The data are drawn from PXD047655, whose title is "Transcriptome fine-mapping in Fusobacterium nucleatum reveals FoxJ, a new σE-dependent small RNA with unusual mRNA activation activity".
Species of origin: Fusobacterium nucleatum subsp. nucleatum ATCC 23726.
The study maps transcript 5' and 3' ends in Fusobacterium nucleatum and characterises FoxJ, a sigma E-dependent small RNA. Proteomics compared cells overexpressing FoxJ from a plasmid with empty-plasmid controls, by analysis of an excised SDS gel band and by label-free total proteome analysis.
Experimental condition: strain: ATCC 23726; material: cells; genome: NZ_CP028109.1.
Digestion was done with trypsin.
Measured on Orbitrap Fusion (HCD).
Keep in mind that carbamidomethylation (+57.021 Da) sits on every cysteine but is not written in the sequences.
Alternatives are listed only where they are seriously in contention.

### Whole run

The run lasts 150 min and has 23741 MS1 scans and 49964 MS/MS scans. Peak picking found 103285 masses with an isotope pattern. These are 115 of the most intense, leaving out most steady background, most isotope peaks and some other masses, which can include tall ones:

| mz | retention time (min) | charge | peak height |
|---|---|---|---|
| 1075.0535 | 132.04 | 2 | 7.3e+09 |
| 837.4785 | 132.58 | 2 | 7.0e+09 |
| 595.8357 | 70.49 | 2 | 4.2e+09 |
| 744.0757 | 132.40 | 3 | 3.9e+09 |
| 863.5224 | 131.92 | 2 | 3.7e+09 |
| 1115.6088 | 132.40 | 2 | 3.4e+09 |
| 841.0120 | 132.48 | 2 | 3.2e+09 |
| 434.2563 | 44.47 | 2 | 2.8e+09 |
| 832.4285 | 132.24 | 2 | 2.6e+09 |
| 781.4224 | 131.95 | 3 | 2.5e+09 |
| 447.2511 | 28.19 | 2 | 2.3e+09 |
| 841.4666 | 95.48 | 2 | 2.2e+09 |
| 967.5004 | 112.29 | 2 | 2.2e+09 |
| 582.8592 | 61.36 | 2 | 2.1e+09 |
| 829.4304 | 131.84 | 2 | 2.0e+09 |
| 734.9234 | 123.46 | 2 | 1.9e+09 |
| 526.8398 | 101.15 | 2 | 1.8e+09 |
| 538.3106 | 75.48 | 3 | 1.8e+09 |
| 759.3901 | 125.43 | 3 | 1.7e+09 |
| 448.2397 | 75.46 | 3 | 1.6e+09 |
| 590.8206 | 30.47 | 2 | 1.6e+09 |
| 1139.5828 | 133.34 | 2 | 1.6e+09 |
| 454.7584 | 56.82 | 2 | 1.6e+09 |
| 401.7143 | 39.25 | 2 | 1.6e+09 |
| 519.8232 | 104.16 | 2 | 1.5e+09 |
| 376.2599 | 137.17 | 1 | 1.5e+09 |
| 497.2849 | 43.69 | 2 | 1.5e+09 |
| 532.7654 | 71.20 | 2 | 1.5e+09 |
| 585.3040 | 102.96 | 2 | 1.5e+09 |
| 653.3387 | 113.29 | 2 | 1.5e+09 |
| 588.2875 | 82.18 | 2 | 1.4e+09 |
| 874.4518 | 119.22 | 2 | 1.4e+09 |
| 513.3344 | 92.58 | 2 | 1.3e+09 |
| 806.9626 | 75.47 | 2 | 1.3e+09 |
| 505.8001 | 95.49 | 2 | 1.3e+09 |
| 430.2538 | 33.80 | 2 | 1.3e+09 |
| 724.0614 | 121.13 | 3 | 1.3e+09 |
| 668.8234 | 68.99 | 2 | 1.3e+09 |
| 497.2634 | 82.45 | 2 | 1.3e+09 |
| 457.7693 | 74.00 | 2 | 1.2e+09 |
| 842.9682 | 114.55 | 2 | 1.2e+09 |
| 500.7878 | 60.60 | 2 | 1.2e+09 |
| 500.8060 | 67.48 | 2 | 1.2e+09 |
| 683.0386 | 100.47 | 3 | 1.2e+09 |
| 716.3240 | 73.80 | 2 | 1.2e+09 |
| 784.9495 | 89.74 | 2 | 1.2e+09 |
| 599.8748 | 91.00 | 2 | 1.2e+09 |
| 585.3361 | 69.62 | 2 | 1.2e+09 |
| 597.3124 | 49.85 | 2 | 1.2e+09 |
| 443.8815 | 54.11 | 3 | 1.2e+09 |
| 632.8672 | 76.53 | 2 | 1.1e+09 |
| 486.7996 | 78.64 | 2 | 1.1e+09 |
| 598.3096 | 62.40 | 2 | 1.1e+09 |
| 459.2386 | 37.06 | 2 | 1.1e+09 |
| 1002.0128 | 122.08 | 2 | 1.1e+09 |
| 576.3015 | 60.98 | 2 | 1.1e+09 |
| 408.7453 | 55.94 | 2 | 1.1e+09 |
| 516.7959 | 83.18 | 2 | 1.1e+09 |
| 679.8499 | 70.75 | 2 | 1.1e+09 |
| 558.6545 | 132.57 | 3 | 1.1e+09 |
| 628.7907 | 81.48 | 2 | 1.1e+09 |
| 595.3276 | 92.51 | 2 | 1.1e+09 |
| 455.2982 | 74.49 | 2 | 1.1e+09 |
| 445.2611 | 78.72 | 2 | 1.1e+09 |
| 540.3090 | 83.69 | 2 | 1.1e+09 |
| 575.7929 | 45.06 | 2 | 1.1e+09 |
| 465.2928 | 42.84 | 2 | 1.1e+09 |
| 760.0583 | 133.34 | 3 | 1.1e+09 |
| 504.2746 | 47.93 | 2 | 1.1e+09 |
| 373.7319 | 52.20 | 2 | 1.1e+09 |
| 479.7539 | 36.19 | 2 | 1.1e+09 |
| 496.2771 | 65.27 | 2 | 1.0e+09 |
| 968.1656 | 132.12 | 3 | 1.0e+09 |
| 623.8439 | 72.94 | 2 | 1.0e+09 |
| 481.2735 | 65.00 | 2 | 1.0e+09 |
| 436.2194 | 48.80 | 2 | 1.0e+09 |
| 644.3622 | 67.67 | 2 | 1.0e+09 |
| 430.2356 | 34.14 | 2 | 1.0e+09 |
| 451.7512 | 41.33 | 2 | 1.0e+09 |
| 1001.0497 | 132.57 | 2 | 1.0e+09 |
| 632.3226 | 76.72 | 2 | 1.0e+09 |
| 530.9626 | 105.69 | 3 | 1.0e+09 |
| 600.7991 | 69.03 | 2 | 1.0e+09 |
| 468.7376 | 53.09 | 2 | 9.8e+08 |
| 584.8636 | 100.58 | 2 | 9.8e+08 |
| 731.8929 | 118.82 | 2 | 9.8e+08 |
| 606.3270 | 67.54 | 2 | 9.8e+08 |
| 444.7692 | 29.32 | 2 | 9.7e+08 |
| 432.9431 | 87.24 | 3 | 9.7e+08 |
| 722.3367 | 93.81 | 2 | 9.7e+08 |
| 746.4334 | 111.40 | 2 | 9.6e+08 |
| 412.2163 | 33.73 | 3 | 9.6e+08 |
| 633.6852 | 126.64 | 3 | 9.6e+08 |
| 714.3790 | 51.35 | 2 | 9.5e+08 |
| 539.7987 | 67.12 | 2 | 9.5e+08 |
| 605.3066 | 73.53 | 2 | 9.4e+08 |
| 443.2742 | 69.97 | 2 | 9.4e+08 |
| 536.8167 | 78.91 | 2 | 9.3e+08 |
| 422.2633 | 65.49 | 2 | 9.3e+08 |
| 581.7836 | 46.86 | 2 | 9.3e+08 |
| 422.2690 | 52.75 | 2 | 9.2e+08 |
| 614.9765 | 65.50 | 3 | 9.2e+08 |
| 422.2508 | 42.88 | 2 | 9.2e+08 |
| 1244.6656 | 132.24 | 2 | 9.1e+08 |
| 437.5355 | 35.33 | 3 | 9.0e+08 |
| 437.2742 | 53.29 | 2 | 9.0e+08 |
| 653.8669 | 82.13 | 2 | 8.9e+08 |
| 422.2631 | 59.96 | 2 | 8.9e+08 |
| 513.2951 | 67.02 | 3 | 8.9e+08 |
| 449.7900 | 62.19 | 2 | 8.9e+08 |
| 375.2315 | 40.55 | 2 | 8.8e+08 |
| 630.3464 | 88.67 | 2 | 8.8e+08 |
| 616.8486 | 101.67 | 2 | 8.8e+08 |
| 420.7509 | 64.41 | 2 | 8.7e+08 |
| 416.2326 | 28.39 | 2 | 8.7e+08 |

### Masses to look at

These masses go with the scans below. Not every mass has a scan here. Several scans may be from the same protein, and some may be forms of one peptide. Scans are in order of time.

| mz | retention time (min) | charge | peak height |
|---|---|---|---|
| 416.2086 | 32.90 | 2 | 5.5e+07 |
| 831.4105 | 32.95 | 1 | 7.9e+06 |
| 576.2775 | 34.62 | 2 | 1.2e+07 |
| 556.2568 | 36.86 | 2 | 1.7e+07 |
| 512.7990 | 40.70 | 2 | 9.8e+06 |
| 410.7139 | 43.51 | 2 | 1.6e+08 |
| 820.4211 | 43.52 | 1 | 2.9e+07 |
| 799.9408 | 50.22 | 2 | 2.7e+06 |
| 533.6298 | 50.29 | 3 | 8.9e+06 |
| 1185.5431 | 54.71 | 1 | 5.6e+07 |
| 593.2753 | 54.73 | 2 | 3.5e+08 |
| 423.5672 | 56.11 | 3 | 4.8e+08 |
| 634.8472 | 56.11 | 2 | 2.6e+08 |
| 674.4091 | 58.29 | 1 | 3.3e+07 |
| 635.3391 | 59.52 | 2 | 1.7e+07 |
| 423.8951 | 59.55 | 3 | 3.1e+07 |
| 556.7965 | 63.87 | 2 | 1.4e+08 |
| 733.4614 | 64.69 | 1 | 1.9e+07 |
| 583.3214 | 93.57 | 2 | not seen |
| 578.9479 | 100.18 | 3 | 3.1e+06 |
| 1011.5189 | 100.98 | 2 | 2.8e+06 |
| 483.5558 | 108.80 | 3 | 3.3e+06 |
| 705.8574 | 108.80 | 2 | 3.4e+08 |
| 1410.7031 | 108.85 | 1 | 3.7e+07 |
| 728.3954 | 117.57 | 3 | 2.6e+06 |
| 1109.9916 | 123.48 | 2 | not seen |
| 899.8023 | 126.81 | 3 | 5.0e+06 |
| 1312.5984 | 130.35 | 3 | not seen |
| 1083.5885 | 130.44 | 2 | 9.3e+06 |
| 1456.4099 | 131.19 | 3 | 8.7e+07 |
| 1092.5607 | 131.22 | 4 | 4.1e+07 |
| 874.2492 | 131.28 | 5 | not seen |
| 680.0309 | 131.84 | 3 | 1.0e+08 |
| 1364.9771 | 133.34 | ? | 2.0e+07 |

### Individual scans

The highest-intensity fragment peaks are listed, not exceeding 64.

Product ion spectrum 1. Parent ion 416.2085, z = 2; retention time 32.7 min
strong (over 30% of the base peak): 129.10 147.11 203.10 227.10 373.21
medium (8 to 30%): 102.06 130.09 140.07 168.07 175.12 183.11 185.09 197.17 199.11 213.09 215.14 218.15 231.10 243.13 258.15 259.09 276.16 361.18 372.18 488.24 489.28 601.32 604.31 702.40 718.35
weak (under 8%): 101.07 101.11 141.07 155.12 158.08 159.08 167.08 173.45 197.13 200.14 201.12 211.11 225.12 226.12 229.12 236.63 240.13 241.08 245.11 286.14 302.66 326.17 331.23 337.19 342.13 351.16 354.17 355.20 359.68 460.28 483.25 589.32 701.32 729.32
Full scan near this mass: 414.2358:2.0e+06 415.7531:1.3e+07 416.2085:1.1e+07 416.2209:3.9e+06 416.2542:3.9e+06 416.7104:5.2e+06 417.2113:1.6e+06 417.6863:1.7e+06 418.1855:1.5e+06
Assigned peaks:
101.11  imm. K
102.06  imm. E
129.10  y1-H2O+
130.09  y1-NH3+
147.11  y1+
199.11  int(PE-CO)
201.12  int(LD-CO)
203.10  a2+
213.09  b2-H2O+
215.14  int(EL-CO)
225.12  int(EL-H2O)
227.10  int(PE)
229.12  int(LD)
231.10  b2+
243.13  int(EL)
258.15  y2-H2O+
276.16  y2+
326.17  b3-H2O+
342.13  int(DPE)
355.20  y3-H2O+
373.21  y3+
488.24  y4+
601.32  y5+
Putative IDs:
1) TELDPEK	secure

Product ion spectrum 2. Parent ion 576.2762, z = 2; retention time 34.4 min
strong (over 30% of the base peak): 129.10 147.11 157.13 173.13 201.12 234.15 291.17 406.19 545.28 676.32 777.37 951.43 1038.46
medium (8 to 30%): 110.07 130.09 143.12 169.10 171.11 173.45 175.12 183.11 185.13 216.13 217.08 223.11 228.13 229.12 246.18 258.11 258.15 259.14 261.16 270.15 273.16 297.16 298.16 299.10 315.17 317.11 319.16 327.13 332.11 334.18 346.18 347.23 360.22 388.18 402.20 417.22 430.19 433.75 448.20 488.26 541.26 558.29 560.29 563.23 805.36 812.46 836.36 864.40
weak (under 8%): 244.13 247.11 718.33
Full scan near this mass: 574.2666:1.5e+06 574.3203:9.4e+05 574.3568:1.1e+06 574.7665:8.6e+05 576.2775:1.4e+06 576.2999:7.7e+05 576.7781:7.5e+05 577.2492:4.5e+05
Assigned peaks:
173.13  a2+
175.12  y1+
183.11  b2-H2O+
201.12  b2+
270.15  b3-H2O+
346.18  y3+
417.22  y4+
488.26  y5+
545.28  y6+
676.32  y7+
777.37  y8+
864.40  y9+
951.43  y10+
1038.46  y11+
Putative IDs:
1) ISSSTMGAAGNR	secure

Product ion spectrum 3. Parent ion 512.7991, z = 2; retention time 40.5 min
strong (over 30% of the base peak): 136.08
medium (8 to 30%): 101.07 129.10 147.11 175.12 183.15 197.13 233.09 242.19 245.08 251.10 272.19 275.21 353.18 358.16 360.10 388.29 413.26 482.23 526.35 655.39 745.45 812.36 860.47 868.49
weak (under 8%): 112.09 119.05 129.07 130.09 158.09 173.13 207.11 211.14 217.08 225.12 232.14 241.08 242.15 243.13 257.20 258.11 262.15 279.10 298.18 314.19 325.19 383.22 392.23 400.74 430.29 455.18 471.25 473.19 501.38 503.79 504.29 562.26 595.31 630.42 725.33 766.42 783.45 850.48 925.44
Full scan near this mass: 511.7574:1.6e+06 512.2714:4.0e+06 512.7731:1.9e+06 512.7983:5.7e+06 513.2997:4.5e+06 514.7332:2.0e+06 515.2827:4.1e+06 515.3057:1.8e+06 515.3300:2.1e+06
Assigned peaks:
101.07  imm. Q
112.09  imm. R-NH3
158.09  y1-NH3+
175.12  y1+
197.13  a2+
207.11  b2-H2O+
225.12  b2+
272.19  y4++
314.19  y2-NH3+
325.19  a3+
353.18  b3+
392.23  y6-NH3++
400.74  y6++
413.26  y3-NH3+
430.29  y3+
482.23  b4+
503.79  parent-H2O++
504.29  parent-NH3++
526.35  y4-NH3+
595.31  b5+
655.39  y5-NH3+
783.45  y6-NH3+
850.48  b7+
Putative IDs:
1) [-17.0265]-QIQEIVRR	secure

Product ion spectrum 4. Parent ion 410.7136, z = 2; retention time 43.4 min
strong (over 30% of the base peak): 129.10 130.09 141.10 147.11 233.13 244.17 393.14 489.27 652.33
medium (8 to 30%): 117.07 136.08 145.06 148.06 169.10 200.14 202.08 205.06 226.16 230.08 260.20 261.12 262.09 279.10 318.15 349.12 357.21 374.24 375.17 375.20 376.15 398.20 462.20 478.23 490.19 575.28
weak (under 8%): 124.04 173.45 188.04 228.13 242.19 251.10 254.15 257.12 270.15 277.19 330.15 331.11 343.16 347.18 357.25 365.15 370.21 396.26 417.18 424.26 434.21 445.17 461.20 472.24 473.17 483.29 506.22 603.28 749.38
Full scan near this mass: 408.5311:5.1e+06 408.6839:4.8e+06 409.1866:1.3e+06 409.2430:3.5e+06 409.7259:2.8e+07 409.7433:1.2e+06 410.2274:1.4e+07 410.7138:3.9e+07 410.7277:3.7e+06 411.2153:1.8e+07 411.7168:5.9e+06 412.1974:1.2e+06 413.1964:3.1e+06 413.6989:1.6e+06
Assigned peaks:
129.10  y1-H2O+
130.09  y1-NH3+
136.08  imm. Y
141.10  a2+
147.11  y1+
169.10  b2+
242.19  y2-H2O+
260.20  y2+
343.16  int(DNL)
357.21  y3-NH3+
374.24  y3+
375.20  y6++
376.15  int(PYD)
393.14  int(YDN)
472.24  y4-NH3+
489.27  y4+
490.19  int(PYDN)
506.22  int(YDNL)
603.28  int(PYDNL)
652.33  y5+
749.38  y6+
Putative IDs:
1) APYDNLK	secure
Probably co-isolated: SGGM[+15.9949]LIPK (2+), giving b2+ 145.06, b3+ 202.08, y2+ 244.17, b4+ 349.12, y3+ 357.25, b5+ 462.20, b6+ 575.28

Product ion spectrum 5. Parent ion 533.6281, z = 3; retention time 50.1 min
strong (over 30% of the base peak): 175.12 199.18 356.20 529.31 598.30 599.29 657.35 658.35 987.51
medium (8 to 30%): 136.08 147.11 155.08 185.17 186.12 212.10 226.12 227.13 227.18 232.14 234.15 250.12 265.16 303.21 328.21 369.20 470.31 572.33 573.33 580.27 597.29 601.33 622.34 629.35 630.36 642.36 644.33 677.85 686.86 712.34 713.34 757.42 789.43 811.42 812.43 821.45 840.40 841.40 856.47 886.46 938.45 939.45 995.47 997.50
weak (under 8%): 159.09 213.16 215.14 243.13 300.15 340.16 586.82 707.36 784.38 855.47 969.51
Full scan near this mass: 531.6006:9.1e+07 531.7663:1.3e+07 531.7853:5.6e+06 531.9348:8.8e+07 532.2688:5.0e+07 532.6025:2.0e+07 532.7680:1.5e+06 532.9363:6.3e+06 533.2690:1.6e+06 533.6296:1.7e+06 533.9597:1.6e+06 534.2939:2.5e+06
Assigned peaks:
175.12  y1+
199.18  a2+
227.18  b2+
265.16  y4++
303.21  y2+
529.31  y4+
586.82  y10++
622.34  y11++
644.33  y5+
677.85  y12-H2O++
686.86  y12++
757.42  y6+
886.46  y7+
969.51  y8-H2O+
987.51  y8+
Putative IDs:
1) LLEAGKTELDPEKR	secure

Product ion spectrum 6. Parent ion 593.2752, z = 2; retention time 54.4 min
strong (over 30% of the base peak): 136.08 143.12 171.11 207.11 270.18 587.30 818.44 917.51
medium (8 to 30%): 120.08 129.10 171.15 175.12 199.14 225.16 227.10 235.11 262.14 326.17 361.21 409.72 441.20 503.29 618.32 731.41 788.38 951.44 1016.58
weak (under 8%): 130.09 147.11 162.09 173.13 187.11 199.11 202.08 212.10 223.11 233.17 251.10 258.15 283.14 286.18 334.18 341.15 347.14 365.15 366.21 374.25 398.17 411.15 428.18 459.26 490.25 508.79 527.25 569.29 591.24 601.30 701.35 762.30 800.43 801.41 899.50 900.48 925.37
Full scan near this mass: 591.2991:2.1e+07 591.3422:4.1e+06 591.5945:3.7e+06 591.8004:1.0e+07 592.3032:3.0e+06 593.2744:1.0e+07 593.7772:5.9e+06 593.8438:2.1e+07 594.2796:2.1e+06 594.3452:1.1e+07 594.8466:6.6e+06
Assigned peaks:
120.08  imm. F
129.10  y1-H2O+
130.09  y1-NH3+
136.08  imm. Y
147.11  y1+
207.11  a2+
235.11  b2+
262.14  y2+
326.17  int(PEV)
341.15  int(NPE)
347.14  int(YSN-H2O)
361.21  y3+
365.15  int(YSN)
398.17  b3+
428.18  int(SNPE)
441.20  int(PEVD)
490.25  y4+
569.29  y5-H2O+
587.30  y5+
701.35  y6+
788.38  y7+
951.44  y8+
Putative IDs:
1) SFYSNPEVDK	secure
Probably co-isolated: AVVVSLDEAKR (2+), giving b2+ 171.11, y1+ 175.12, b3+ 270.18, y3+ 374.25, y4+ 503.29, y5+ 618.32, y6+ 731.41, y7+ 818.44, y8+ 917.51, y9+ 1016.58

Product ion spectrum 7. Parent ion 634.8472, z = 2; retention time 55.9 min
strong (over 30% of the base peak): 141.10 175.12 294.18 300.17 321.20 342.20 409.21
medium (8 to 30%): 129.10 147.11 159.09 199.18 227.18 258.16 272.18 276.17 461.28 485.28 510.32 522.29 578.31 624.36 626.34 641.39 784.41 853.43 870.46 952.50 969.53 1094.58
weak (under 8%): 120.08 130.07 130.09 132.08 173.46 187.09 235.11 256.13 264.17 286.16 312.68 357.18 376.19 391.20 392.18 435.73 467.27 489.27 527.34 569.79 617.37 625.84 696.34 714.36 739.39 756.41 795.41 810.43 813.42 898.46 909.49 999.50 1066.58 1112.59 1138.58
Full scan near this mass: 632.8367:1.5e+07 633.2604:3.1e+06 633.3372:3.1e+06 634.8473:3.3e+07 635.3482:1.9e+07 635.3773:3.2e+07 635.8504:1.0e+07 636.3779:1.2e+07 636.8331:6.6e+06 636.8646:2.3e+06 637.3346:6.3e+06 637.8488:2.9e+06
Assigned peaks:
159.09  imm. W
175.12  y1+
272.18  a2+
300.17  b2+
312.68  y5-NH3++
321.20  y5++
435.73  y7++
467.27  int(NPVR)
510.32  y4-NH3+
527.34  y4+
569.79  y9-NH3++
578.31  y9++
624.36  y5-NH3+
625.84  parent-H2O++
626.34  parent-NH3++
641.39  y5+
739.39  y6-NH3+
756.41  y6+
853.43  y7-NH3+
870.46  y7+
952.50  y8-NH3+
969.53  y8+
1066.58  a9+
1094.58  b9+
1138.58  y9-NH3+
Putative IDs:
1) IWVNDNPVRR	secure

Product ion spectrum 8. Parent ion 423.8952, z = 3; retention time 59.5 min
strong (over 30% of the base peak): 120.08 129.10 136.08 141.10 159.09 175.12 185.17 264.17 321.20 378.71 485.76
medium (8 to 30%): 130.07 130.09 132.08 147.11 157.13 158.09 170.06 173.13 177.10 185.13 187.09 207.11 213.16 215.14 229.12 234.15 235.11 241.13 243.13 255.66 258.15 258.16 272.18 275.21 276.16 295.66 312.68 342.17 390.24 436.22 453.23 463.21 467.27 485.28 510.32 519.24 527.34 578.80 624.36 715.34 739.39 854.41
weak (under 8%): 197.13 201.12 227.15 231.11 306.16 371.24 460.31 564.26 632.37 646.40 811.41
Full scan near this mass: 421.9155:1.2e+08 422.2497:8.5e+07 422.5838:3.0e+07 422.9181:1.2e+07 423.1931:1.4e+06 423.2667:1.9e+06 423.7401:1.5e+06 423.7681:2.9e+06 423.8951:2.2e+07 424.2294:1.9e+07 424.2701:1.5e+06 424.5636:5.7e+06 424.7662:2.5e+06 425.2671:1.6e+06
Relative to scan 7, this peptide measures about 0.98 Da heavier. Shared peaks include scan 7's y1+, y4+ and y5++. Shifted by that mass, divided by the ion's charge: scan 7's y7++ to 436.22, y9++ to 578.80.
Assigned peaks:
158.09  y1-NH3+
159.09  imm. W
175.12  y1+
197.13  int(PV)
255.66  y4-NH3++
264.17  y4++
272.18  a2+
312.68  y5-NH3++
321.20  y5++
371.24  a3+
378.71  y6++
436.22  y7++
467.27  int(NPVR)
485.76  y8++
510.32  y4-NH3+
527.34  y4+
578.80  y9++
624.36  y5-NH3+
739.39  y6-NH3+
854.41  y7-NH3+
Putative IDs:
1) IWVN[+0.9840]DNPVRR	secure

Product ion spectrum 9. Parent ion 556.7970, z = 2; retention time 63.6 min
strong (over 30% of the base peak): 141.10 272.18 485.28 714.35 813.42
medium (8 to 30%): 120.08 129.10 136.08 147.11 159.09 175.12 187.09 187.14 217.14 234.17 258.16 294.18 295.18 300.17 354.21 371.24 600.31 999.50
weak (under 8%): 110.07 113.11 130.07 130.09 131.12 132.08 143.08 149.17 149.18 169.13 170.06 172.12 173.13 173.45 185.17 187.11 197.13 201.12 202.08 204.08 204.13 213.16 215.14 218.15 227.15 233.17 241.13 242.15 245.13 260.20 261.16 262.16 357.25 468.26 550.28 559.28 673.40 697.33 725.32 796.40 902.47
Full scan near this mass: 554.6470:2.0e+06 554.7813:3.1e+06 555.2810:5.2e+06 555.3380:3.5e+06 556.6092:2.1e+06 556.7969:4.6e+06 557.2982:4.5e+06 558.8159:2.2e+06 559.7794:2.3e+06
Relative to scan 7, the neutral mass is about 156.10 Da lighter. Recurring here: scan 7's b2+ and y1+. Shifted by that mass: scan 7's y4+ to 371.24 (y3+ here), y5+ to 485.28 (y4+ here), y6+ to 600.31 (y5+ here), y7+ to 714.35 (y6+ here), y8+ to 813.42 (y7+ here).
Assigned peaks:
159.09  imm. W
169.13  int(PV-CO)
175.12  y1+
197.13  int(PV)
272.18  a2+
300.17  b2+
354.21  y3-NH3+
371.24  y3+
468.26  y4-NH3+
485.28  y4+
600.31  y5+
697.33  y6-NH3+
714.35  y6+
725.32  b6-NH3+
796.40  y7-NH3+
813.42  y7+
999.50  y8+
Putative IDs:
1) IWVNDNPVR	secure

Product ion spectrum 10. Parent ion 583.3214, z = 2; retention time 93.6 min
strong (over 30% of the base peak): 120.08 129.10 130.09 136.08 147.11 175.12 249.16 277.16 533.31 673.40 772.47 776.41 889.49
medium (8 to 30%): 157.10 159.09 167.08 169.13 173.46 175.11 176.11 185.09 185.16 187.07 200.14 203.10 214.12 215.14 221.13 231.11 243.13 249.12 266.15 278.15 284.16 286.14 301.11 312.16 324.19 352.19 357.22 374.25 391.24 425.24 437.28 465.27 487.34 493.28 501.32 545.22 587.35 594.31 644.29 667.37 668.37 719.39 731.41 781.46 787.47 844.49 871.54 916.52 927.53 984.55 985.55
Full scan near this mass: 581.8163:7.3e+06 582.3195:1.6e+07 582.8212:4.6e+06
Assigned peaks:
136.08  imm. Y
159.09  imm. W
175.12  y1+
249.16  a2+
277.16  b2+
357.22  y3-H2O+
493.28  y9-NH3++
533.31  y5+
719.39  y6+
776.41  y7+
889.49  y8+
985.55  y9-NH3+
Putative IDs:
1) YLLGWGTVTR	secure

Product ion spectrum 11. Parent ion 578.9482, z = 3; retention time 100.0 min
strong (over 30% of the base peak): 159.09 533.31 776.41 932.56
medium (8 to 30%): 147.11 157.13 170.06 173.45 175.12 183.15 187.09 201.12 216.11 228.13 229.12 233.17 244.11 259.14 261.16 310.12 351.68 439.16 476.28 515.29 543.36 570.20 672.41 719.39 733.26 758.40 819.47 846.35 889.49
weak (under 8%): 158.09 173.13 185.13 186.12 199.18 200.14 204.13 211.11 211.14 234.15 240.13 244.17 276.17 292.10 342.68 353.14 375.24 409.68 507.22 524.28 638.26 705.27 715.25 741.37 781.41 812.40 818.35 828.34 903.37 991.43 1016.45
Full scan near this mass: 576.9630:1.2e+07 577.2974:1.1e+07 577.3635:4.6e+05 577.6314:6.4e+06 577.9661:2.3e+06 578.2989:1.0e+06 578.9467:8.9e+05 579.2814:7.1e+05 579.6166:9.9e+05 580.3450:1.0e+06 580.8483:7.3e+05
Against scan 10, the neutral mass is about 569.19 Da heavier. Recurring here: scan 10's y1+, y5+, y6+, y7+ and y8+. Moved by the same mass: scan 10's b2+ to 846.35 (b7+ here).
Assigned peaks:
158.09  y1-NH3+
159.09  imm. W
173.13  int(TV-CO)
175.12  y1+
201.12  int(TV)
216.11  int(GW-CO)
244.11  int(GW)
259.14  y2-NH3+
276.17  y2+
292.10  b3-H2O+
310.12  b3+
351.68  y6-NH3++
375.24  y3+
439.16  b4+
476.28  y4+
515.29  y5-H2O+
533.31  y5+
570.20  b5+
705.27  a6+
715.25  b6-H2O+
719.39  y6+
733.26  b6+
758.40  y7-H2O+
776.41  y7+
818.35  a7+
828.34  b7-H2O+
846.35  b7+
889.49  y8+
1016.45  b9+
Putative IDs:
1) GDHEMYLLGWGTVTR	secure

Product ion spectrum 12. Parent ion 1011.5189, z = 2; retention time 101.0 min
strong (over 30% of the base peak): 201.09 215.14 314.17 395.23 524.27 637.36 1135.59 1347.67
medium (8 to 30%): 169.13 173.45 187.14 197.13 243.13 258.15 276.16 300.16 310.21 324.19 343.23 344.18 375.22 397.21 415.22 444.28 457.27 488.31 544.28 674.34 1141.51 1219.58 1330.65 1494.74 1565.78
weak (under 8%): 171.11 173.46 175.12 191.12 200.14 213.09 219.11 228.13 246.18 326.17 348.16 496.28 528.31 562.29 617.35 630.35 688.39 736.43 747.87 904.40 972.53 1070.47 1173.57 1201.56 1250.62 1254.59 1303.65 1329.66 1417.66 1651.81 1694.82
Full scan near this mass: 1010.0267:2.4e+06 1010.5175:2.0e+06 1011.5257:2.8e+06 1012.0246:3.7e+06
Assigned peaks:
187.14  a2+
191.12  int(AF-CO)
197.13  b2-H2O+
201.09  int(EA)
213.09  int(PD)
215.14  b2+
219.11  int(AF)
243.13  int(LE)
246.18  y2+
310.21  b3-H2O+
314.17  int(LEA)
326.17  int(TLE-H2O)
343.23  y3+
344.18  int(TLE)
348.16  int(EAF)
415.22  int(TLEA)
444.28  y4+
457.27  b4+
528.31  b5+
630.35  y6+
674.34  y11++
747.87  y12++
972.53  y8+
1135.59  y9+
1250.62  y10+
1329.66  y11-H2O+
1330.65  y11-NH3+
1347.67  y11+
1494.74  y12+
1565.78  y13+
1694.82  y14+
Putative IDs:
1) ITLEAFPDYWRGETPVK	secure

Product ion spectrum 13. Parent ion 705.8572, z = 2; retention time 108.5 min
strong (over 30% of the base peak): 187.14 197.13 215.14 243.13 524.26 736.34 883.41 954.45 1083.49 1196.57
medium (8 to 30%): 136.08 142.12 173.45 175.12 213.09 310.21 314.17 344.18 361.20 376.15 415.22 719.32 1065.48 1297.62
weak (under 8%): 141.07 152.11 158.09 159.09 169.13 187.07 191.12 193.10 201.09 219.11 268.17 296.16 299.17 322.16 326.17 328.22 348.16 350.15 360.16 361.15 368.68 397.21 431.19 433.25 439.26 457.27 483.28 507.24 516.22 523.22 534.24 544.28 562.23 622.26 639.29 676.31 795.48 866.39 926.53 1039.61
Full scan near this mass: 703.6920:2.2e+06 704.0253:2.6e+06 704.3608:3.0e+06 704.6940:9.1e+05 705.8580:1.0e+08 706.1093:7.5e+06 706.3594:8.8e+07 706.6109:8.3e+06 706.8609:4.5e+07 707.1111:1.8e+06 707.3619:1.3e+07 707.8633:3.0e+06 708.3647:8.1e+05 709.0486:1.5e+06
Against scan 12, the neutral mass is about 611.32 Da lighter. Recurring here: that scan's b2+ and b4+. Shifted by that mass, divided by the ion's charge: that scan's y8+ to 361.20 (y2+ here), y9+ to 524.26 (y3+ here), y10+ to 639.29 (y4+ here), y11+ to 736.34 (y5+ here), y11++ to 368.68 (y5++ here).
Assigned peaks:
136.08  imm. Y
158.09  y1-NH3+
159.09  imm. W
175.12  y1+
187.14  a2+
191.12  int(AF-CO)
197.13  b2-H2O+
201.09  int(EA)
213.09  int(PD)
215.14  b2+
219.11  int(AF)
243.13  int(LE)
296.16  int(LEA-H2O)
310.21  b3-H2O+
314.17  int(LEA)
322.16  int(YW-CO)
326.17  int(TLE-H2O)
328.22  b3+
344.18  int(TLE)
348.16  int(EAF)
350.15  int(YW)
360.16  int(FPD)
361.20  y2+
368.68  y5++
376.15  int(PDY)
415.22  int(TLEA)
431.19  int(AFPD)
439.26  b4-H2O+
457.27  b4+
507.24  y3-NH3+
523.22  int(FPDY)
524.26  y3+
562.23  int(PDYW)
622.26  y4-NH3+
639.29  y4+
719.32  y5-NH3+
736.34  y5+
866.39  y6-NH3+
883.41  y6+
954.45  y7+
1065.48  y8-H2O+
1083.49  y8+
1196.57  y9+
1297.62  y10+
Putative IDs:
1) ITLEAFPDYWR	secure

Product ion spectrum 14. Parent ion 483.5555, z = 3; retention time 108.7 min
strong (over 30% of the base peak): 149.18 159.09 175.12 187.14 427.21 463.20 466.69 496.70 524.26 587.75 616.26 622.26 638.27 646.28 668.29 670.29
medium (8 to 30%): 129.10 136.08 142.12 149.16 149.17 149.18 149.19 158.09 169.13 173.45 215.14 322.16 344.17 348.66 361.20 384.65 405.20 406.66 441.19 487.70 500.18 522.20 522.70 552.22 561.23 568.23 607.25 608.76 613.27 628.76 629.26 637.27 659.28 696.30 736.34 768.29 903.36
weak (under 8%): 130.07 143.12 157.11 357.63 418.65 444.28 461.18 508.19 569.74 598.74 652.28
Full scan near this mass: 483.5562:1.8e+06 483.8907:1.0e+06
Compared with scan 13, this peptide measures about 37.94 Da heavier. Shared peaks include that scan's b2+, y1+, y2+ and y3+.
Assigned peaks:
136.08  imm. Y
157.11  y1-H2O+
158.09  y1-NH3+
159.09  imm. W
175.12  y1+
187.14  a2+
215.14  b2+
344.17  y2-NH3+
361.20  y2+
461.18  y6++
487.70  y7-H2O++
496.70  y7++
524.26  y3+
552.22  y8-H2O++
561.23  y8++
608.76  y9-H2O++
659.28  y10-H2O++
668.29  y10++
Putative IDs:
1) ITLEAFPDYWR and a calcium ion in place of two protons (+37.947 Da), position not fixed by the fragments	probable

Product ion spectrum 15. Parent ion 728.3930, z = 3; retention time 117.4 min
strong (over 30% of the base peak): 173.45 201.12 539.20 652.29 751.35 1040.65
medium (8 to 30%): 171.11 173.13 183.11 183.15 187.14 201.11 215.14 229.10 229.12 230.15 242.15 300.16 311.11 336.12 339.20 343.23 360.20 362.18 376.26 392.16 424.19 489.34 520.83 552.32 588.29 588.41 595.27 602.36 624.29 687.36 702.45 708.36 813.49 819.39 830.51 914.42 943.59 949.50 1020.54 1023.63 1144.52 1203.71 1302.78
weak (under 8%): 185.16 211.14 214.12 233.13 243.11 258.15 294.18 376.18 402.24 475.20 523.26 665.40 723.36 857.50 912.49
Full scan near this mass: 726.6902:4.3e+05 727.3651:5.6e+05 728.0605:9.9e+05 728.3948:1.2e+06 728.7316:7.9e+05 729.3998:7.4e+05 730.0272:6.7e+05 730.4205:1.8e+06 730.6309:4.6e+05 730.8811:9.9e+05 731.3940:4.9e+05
Assigned peaks:
201.12  a2+
229.12  b2+
339.20  int(PLQ)
343.23  int(ITK)
360.20  int(VYP)
376.26  y3+
489.34  y4+
520.83  y9++
539.20  int(PM[+15.9949]YM)
552.32  int(PLQNV)
588.41  y5+
602.36  y10++
652.29  int(PM[+15.9949]YMI)
665.40  int(PLQNVI)
702.45  y6+
751.35  int(PM[+15.9949]YMIV)
813.49  y7-NH3+
830.51  y7+
943.59  y8+
1023.63  y9-NH3+
1040.65  y9+
1203.71  y10+
1302.78  y11+
Putative IDs:
1) DIPM[+15.9949]YMIVYPLQNVITKK selected as M+1	uncertain
2) DIPMYM[+15.9949]IVYPLQNVITKK selected as M+1	uncertain

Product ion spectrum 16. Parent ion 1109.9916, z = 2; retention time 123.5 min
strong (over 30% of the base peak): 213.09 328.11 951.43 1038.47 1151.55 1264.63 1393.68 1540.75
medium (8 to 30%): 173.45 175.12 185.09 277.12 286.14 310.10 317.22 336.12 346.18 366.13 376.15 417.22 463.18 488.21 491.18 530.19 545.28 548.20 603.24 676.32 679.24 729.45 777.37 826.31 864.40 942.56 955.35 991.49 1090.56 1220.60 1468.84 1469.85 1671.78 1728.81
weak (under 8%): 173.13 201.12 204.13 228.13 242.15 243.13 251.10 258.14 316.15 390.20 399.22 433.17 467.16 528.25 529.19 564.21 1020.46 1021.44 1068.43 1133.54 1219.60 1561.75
Against scan 2, this peptide measures about 1067.43 Da heavier. Recurring here: that scan's y3+, y4+, y6+, y7+, y8+, y9+, y10+ and y11+.
Assigned peaks:
173.13  int(IS-CO)
175.12  y1+
185.09  a2+
201.12  int(IS)
213.09  b2+
243.13  int(EL)
277.12  int(FE)
310.10  b3-H2O+
328.11  b3+
336.12  int(DYG)
346.18  y3+
376.15  int(PDY)
390.20  int(FEL)
417.22  y4+
433.17  int(PDYG)
463.18  a4+
467.16  int(DYGM)
491.18  b4+
528.25  y6-NH3+
530.19  b5-H2O+
545.28  y6+
548.20  b5+
564.21  int(PDYGM)
676.32  y7+
679.24  b6+
777.37  y8+
826.31  b7+
864.40  y9+
951.43  y10+
955.35  b8+
1020.46  y11-H2O+
1021.44  y11-NH3+
1038.47  y11+
1068.43  b9+
1133.54  y12-H2O+
1151.55  y12+
1264.63  y13+
1393.68  y14+
1540.75  y15+
1671.78  y16+
1728.81  y17+
Putative IDs:
1) DPDYGMFELISSSTMGAAGNR	secure

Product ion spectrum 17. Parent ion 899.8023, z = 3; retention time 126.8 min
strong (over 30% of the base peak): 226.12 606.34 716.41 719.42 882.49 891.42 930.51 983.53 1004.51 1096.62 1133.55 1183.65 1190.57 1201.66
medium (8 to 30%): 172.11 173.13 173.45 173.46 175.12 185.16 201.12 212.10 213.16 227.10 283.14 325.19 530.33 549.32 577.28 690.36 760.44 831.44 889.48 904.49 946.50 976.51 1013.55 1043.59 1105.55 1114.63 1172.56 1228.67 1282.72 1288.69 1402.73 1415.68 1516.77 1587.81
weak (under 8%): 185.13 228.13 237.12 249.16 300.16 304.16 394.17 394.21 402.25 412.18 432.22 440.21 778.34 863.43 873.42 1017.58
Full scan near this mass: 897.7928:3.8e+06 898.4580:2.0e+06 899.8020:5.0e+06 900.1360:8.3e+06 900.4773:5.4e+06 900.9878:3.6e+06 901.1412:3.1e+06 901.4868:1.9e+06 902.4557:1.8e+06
Assigned peaks:
173.13  int(SI-CO)
175.12  y1+
201.12  int(SI)
226.12  int(PQ)
228.13  int(QV)
283.14  int(GPQ)
300.16  int(LEG)
325.19  int(PQV)
402.25  y3+
412.18  int(EGPQ)
432.22  int(LGFN)
549.32  y4+
606.34  y5+
719.42  y6+
778.34  b6+
863.43  a7+
873.42  b7-H2O+
882.49  y7+
891.42  b7+
976.51  a8+
983.53  y8+
1004.51  b8+
1096.62  y9+
1105.55  a9+
1133.55  b9+
1172.56  b10-H2O+
1183.65  y10+
1190.57  b10+
1282.72  y11+
1415.68  b12+
Putative IDs:
1) EDERFTLLEGPQVSITYLGFNLR	secure
Probably co-isolated: VLANNSSAIVDWLIER (2+), giving b2+ 213.16, y2+ 304.16, y4+ 530.33, y5+ 716.41, y6+ 831.44, y7+ 930.51, y8+ 1043.59, y9+ 1114.63, y10+ 1201.66, y11+ 1288.69, y12+ 1402.73, y13+ 1516.77, y14+ 1587.81

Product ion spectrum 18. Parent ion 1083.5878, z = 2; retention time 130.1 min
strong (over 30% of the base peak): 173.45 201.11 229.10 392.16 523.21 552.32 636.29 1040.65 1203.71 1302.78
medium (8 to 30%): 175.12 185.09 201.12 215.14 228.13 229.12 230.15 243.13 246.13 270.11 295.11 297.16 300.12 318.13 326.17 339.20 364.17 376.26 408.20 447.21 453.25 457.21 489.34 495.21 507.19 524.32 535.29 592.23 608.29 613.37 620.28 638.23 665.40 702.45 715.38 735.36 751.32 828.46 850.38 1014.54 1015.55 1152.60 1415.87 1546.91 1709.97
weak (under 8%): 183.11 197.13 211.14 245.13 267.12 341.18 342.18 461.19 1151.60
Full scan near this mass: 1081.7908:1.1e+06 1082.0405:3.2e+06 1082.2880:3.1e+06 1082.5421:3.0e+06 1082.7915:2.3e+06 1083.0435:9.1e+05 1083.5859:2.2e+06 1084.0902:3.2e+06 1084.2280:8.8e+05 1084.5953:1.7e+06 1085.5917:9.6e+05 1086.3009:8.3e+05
Assigned peaks:
201.12  a2+
229.12  b2+
326.17  b3+
339.20  int(PLQ)
342.18  int(QNV)
376.26  y3+
392.16  int(PMY)
408.20  int(YMI)
453.25  int(PLQN)
457.21  b4+
489.34  y4+
523.21  int(PMYM)
552.32  int(PLQNV)
620.28  b5+
636.29  int(PMYMI)
665.40  int(PLQNVI)
702.45  y6+
735.36  int(PMYMIV)
751.32  b6+
1040.65  y9+
1203.71  y10+
1302.78  y11+
1415.87  y12+
1546.91  y13+
1709.97  y14+
Putative IDs:
1) DIPMYMIVYPLQNVITKK	secure

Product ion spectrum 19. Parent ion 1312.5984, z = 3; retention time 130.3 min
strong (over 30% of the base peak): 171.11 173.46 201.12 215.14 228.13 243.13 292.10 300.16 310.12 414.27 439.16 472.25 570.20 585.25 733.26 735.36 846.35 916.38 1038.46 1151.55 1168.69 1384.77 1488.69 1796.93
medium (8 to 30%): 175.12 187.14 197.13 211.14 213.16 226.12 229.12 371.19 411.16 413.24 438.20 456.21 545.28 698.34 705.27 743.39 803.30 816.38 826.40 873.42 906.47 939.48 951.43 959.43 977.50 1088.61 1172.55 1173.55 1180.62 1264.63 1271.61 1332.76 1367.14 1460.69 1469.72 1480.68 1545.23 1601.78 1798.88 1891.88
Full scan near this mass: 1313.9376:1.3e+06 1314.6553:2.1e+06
Assigned peaks:
175.12  y1+
292.10  b3-H2O+
310.12  b3+
411.16  a4+
439.16  b4+
472.25  int(VTRD)
545.28  y6+
570.20  b5+
705.27  a6+
733.26  b6+
846.35  b7+
951.43  y10+
959.43  b8+
1038.46  y11+
1151.55  y12+
1264.63  y13+
1367.14  y26++
1488.69  y28++
1545.23  y29++
1601.78  y30++
1891.88  y18+
Putative IDs:
1) GDHEMYLLGWGTVTRDPDYGMFELISSSTMGAAGNR selected as M+1	probable

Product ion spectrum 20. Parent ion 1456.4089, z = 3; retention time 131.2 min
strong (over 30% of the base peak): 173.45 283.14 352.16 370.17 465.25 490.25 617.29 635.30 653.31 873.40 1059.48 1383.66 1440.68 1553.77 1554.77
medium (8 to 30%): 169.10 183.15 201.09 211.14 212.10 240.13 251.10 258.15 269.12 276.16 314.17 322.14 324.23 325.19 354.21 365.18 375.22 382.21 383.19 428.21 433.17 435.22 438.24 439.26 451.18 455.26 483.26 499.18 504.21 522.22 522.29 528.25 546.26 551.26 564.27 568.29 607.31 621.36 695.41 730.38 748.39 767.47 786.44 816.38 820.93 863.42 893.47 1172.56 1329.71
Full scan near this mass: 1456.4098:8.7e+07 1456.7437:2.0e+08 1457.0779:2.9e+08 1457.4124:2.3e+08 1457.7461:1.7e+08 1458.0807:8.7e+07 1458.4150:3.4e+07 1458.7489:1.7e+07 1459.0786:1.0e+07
Assigned peaks:
169.10  int(PA)
183.15  int(PI-CO)
201.09  b2+
211.14  int(PI)
212.10  int(PN)
251.10  int(SY)
258.15  y2-H2O+
269.12  int(GPN)
276.16  y2+
283.14  int(PAN)
314.17  b3+
322.14  int(SYA)
324.23  int(PII)
325.19  int(PNI)
354.21  int(QKP)
370.17  int(PANS)
375.22  y3+
382.21  int(IGPN)
383.19  b4-H2O+
428.21  int(AIDQ)
435.22  int(AISY)
439.26  int(PIID)
483.26  int(PANSI)
490.25  y4+
499.18  int(GYYD)
546.26  b5-H2O+
564.27  b5+
568.29  int(PNIWG)
607.31  a6+
617.29  b6-H2O+
635.30  b6+
653.31  y5+
730.38  b7-H2O+
748.39  b7+
816.38  y6+
820.93  b15-H2O++
863.42  b8+
873.40  y7+
1059.48  y8+
1172.56  y9+
1329.71  b12+
1383.66  y11+
1440.68  y12+
1553.77  y13+
1554.77  y13+ iso1
Putative IDs:
1) EAISYAIDQKPIIDTVFLGAGEPANSIIGPNIWGYYDVEK	probable

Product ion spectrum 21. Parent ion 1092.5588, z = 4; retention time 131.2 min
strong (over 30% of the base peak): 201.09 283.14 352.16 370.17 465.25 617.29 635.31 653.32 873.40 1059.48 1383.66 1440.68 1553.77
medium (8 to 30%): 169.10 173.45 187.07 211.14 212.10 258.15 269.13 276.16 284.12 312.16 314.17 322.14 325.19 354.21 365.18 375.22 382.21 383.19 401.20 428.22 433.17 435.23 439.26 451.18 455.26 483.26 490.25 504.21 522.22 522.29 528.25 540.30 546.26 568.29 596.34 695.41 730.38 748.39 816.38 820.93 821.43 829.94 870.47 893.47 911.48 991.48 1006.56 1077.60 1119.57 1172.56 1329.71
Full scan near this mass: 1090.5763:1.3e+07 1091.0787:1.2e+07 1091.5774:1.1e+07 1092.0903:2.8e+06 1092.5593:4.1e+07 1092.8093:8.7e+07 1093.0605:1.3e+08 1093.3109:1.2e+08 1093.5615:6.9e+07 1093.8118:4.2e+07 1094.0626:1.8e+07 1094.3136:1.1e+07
Same neutral mass as scan 20, in a different charge state and at about the same time. The peaks in common include scan 20's y5+, y6+, y7+, y8+, y9+, y11+, y12+ and y13+.
Assigned peaks:
169.10  int(PA)
187.07  int(GE)
201.09  b2+
211.14  int(PI)
212.10  int(PN)
258.15  y2-H2O+
269.13  int(GPN)
276.16  y2+
283.14  int(PAN)
284.12  int(GEP)
314.17  b3+
322.14  int(SYA)
325.19  int(PNI)
354.21  int(QKP)
370.17  int(PANS)
375.22  y3+
382.21  int(IGPN)
383.19  b4-H2O+
401.20  b4+
428.22  int(AIDQ)
435.23  int(AISY)
439.26  int(PIID)
483.26  int(PANSI)
490.25  y4+
546.26  b5-H2O+
568.29  int(PNIWG)
596.34  int(PANSII)
617.29  b6-H2O+
635.31  b6+
653.32  y5+
730.38  b7-H2O+
748.39  b7+
816.38  y6+
820.93  b15-H2O++
821.43  b15-H2O++ iso1
829.94  b15++
870.47  b16-H2O++
873.40  y7+
991.48  b9+
1059.48  y8+
1119.57  b10+
1172.56  y9+
1329.71  b12+
1383.66  y11+
1440.68  y12+
1553.77  y13+
Putative IDs:
1) EAISYAIDQKPIIDTVFLGAGEPANSIIGPNIWGYYDVEK	secure

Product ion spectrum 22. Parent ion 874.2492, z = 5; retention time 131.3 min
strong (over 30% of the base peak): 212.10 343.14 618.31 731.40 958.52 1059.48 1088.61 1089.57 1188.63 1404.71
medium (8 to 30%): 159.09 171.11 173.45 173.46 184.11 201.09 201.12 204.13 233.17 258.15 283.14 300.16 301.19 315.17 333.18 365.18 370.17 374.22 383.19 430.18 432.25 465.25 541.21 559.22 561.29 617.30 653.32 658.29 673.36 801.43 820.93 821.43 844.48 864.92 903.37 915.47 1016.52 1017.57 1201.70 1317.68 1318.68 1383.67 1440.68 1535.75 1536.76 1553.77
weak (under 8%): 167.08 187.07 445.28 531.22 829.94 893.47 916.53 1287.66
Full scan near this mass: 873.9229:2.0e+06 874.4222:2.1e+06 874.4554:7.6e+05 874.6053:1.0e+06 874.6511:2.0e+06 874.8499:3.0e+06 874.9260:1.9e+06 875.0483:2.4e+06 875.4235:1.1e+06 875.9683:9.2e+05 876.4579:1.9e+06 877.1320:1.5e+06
The same neutral mass as scan 21, at another charge and at about the same time. Recurring here: that scan's b2+, b15++, y5+, y8+, y11+, y12+ and y13+.
Assigned peaks:
159.09  imm. W
201.09  b2+
258.15  y2-H2O+
383.19  b4-H2O+
617.30  b6-H2O+
653.32  y5+
820.93  b15-H2O++
821.43  b15-H2O++ iso1
829.94  b15++
1059.48  y8+
1383.67  y11+
1440.68  y12+
1535.75  y13-H2O+
1536.76  y13-NH3+
1553.77  y13+
Putative IDs:
1) EAISYAIDQKPIIDTVFLGAGEPANSIIGPNIWGYYDVEK	uncertain

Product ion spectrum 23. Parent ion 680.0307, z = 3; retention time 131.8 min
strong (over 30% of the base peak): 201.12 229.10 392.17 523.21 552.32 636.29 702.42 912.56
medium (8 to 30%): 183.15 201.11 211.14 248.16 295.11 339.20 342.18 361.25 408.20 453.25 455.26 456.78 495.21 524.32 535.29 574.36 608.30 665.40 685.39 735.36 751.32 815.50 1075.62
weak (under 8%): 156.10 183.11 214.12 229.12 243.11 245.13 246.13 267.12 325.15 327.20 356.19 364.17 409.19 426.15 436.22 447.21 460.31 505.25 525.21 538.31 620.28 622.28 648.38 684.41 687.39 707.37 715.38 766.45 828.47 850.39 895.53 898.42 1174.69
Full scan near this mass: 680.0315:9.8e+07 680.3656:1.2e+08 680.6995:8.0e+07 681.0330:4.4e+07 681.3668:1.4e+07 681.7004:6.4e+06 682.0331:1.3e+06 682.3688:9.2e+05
Compared with scan 18, the neutral mass is about 128.09 Da lighter. The peaks in common include scan 18's b2+, b5+ and b6+. Shifted by that mass: scan 18's y3+ to 248.16 (y2+ here), y4+ to 361.25 (y3+ here), y6+ to 574.36 (y5+ here), y9+ to 912.56 (y8+ here), y10+ to 1075.62 (y9+ here).
Assigned peaks:
201.12  a2+
229.12  b2+
248.16  y2+
327.20  int(NVI)
339.20  int(PLQ)
342.18  int(QNV)
356.19  int(LQN)
361.25  y3+
392.17  int(PMY)
408.20  int(YMI)
426.15  int(MYM)
453.25  int(PLQN)
455.26  int(LQNV)
456.78  y8++
460.31  y4+
505.25  int(IPMY)
523.21  int(PMYM)
538.31  y9++
552.32  int(PLQNV)
574.36  y5+
620.28  b5+
636.29  int(PMYMI)
665.40  int(PLQNVI)
684.41  y6-H2O+
685.39  y6-NH3+
702.42  y6+
735.36  int(PMYMIV)
751.32  b6+
815.50  y7+
895.53  y8-NH3+
912.56  y8+
1075.62  y9+
1174.69  y10+
Putative IDs:
1) DIPMYMIVYPLQNVITK	secure

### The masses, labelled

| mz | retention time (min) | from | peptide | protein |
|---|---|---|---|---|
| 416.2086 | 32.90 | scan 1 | TELDPEK | oppA3 |
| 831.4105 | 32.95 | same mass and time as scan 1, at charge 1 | TELDPEK | oppA3 |
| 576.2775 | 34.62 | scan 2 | ISSSTMGAAGNR | oppA3 |
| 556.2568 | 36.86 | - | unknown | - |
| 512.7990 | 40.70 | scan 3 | [-17.0265]-QIQEIVRR | oppA3 |
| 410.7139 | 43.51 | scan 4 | APYDNLK | oppA3 |
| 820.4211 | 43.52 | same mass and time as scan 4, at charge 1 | APYDNLK | oppA3 |
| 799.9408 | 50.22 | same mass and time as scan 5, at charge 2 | LLEAGKTELDPEKR | oppA3 |
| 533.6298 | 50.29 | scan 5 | LLEAGKTELDPEKR | oppA3 |
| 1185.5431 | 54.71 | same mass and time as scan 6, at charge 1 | SFYSNPEVDK | oppA3 |
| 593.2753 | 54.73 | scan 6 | SFYSNPEVDK | oppA3 |
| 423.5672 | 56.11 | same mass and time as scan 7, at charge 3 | IWVNDNPVRR | oppA3 |
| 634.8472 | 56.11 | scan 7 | IWVNDNPVRR | oppA3 |
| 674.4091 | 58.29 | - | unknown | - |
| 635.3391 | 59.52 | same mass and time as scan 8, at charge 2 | IWVN[+0.9840]DNPVRR | oppA3 |
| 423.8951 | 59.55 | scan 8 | IWVN[+0.9840]DNPVRR | oppA3 |
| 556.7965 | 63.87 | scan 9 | IWVNDNPVR | oppA3 |
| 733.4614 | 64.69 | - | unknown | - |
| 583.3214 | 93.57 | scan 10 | YLLGWGTVTR | oppA3 |
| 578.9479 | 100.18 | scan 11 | GDHEMYLLGWGTVTR | oppA3 |
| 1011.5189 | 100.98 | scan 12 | ITLEAFPDYWRGETPVK | oppA3 |
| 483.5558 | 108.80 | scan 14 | ITLEAFPDYWR with a calcium ion in place of two protons (+37.947 Da); the site is not settled | oppA3 |
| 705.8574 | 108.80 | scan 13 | ITLEAFPDYWR | oppA3 |
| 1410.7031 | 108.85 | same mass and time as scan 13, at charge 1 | ITLEAFPDYWR | oppA3 |
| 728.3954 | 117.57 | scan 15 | DIPM[+15.9949]YMIVYPLQNVITKK selected as M+1 (site uncertain) | oppA3 |
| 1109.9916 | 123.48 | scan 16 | DPDYGMFELISSSTMGAAGNR | oppA3 |
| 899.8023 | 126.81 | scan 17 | EDERFTLLEGPQVSITYLGFNLR | oppA3 |
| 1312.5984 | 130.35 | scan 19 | GDHEMYLLGWGTVTRDPDYGMFELISSSTMGAAGNR selected as M+1 | oppA3 |
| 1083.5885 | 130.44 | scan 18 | DIPMYMIVYPLQNVITKK | oppA3 |
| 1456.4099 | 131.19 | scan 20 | EAISYAIDQKPIIDTVFLGAGEPANSIIGPNIWGYYDVEK | oppA3 |
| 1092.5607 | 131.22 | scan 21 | EAISYAIDQKPIIDTVFLGAGEPANSIIGPNIWGYYDVEK | oppA3 |
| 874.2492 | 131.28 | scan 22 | EAISYAIDQKPIIDTVFLGAGEPANSIIGPNIWGYYDVEK (uncertain) | oppA3, if the peptide is right |
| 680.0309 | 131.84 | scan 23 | DIPMYMIVYPLQNVITK | oppA3 |
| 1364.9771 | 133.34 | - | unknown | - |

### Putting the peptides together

- Scans 1, 2, 3, 4, 5, 6, 7, 8, 9, 10, 11, 12, 13, 14, 15, 16, 17, 18, 19, 20, 21 and 23: 18 peptides of ABC transporter, substrate-binding protein, family 5 (oppA3, D5RBV3). These scans cover residues 205-221, 259-281, 283-289, 292-331, 356-365, 399-458 and 464-489 of its 511 residues. Scan 22 may belong here too.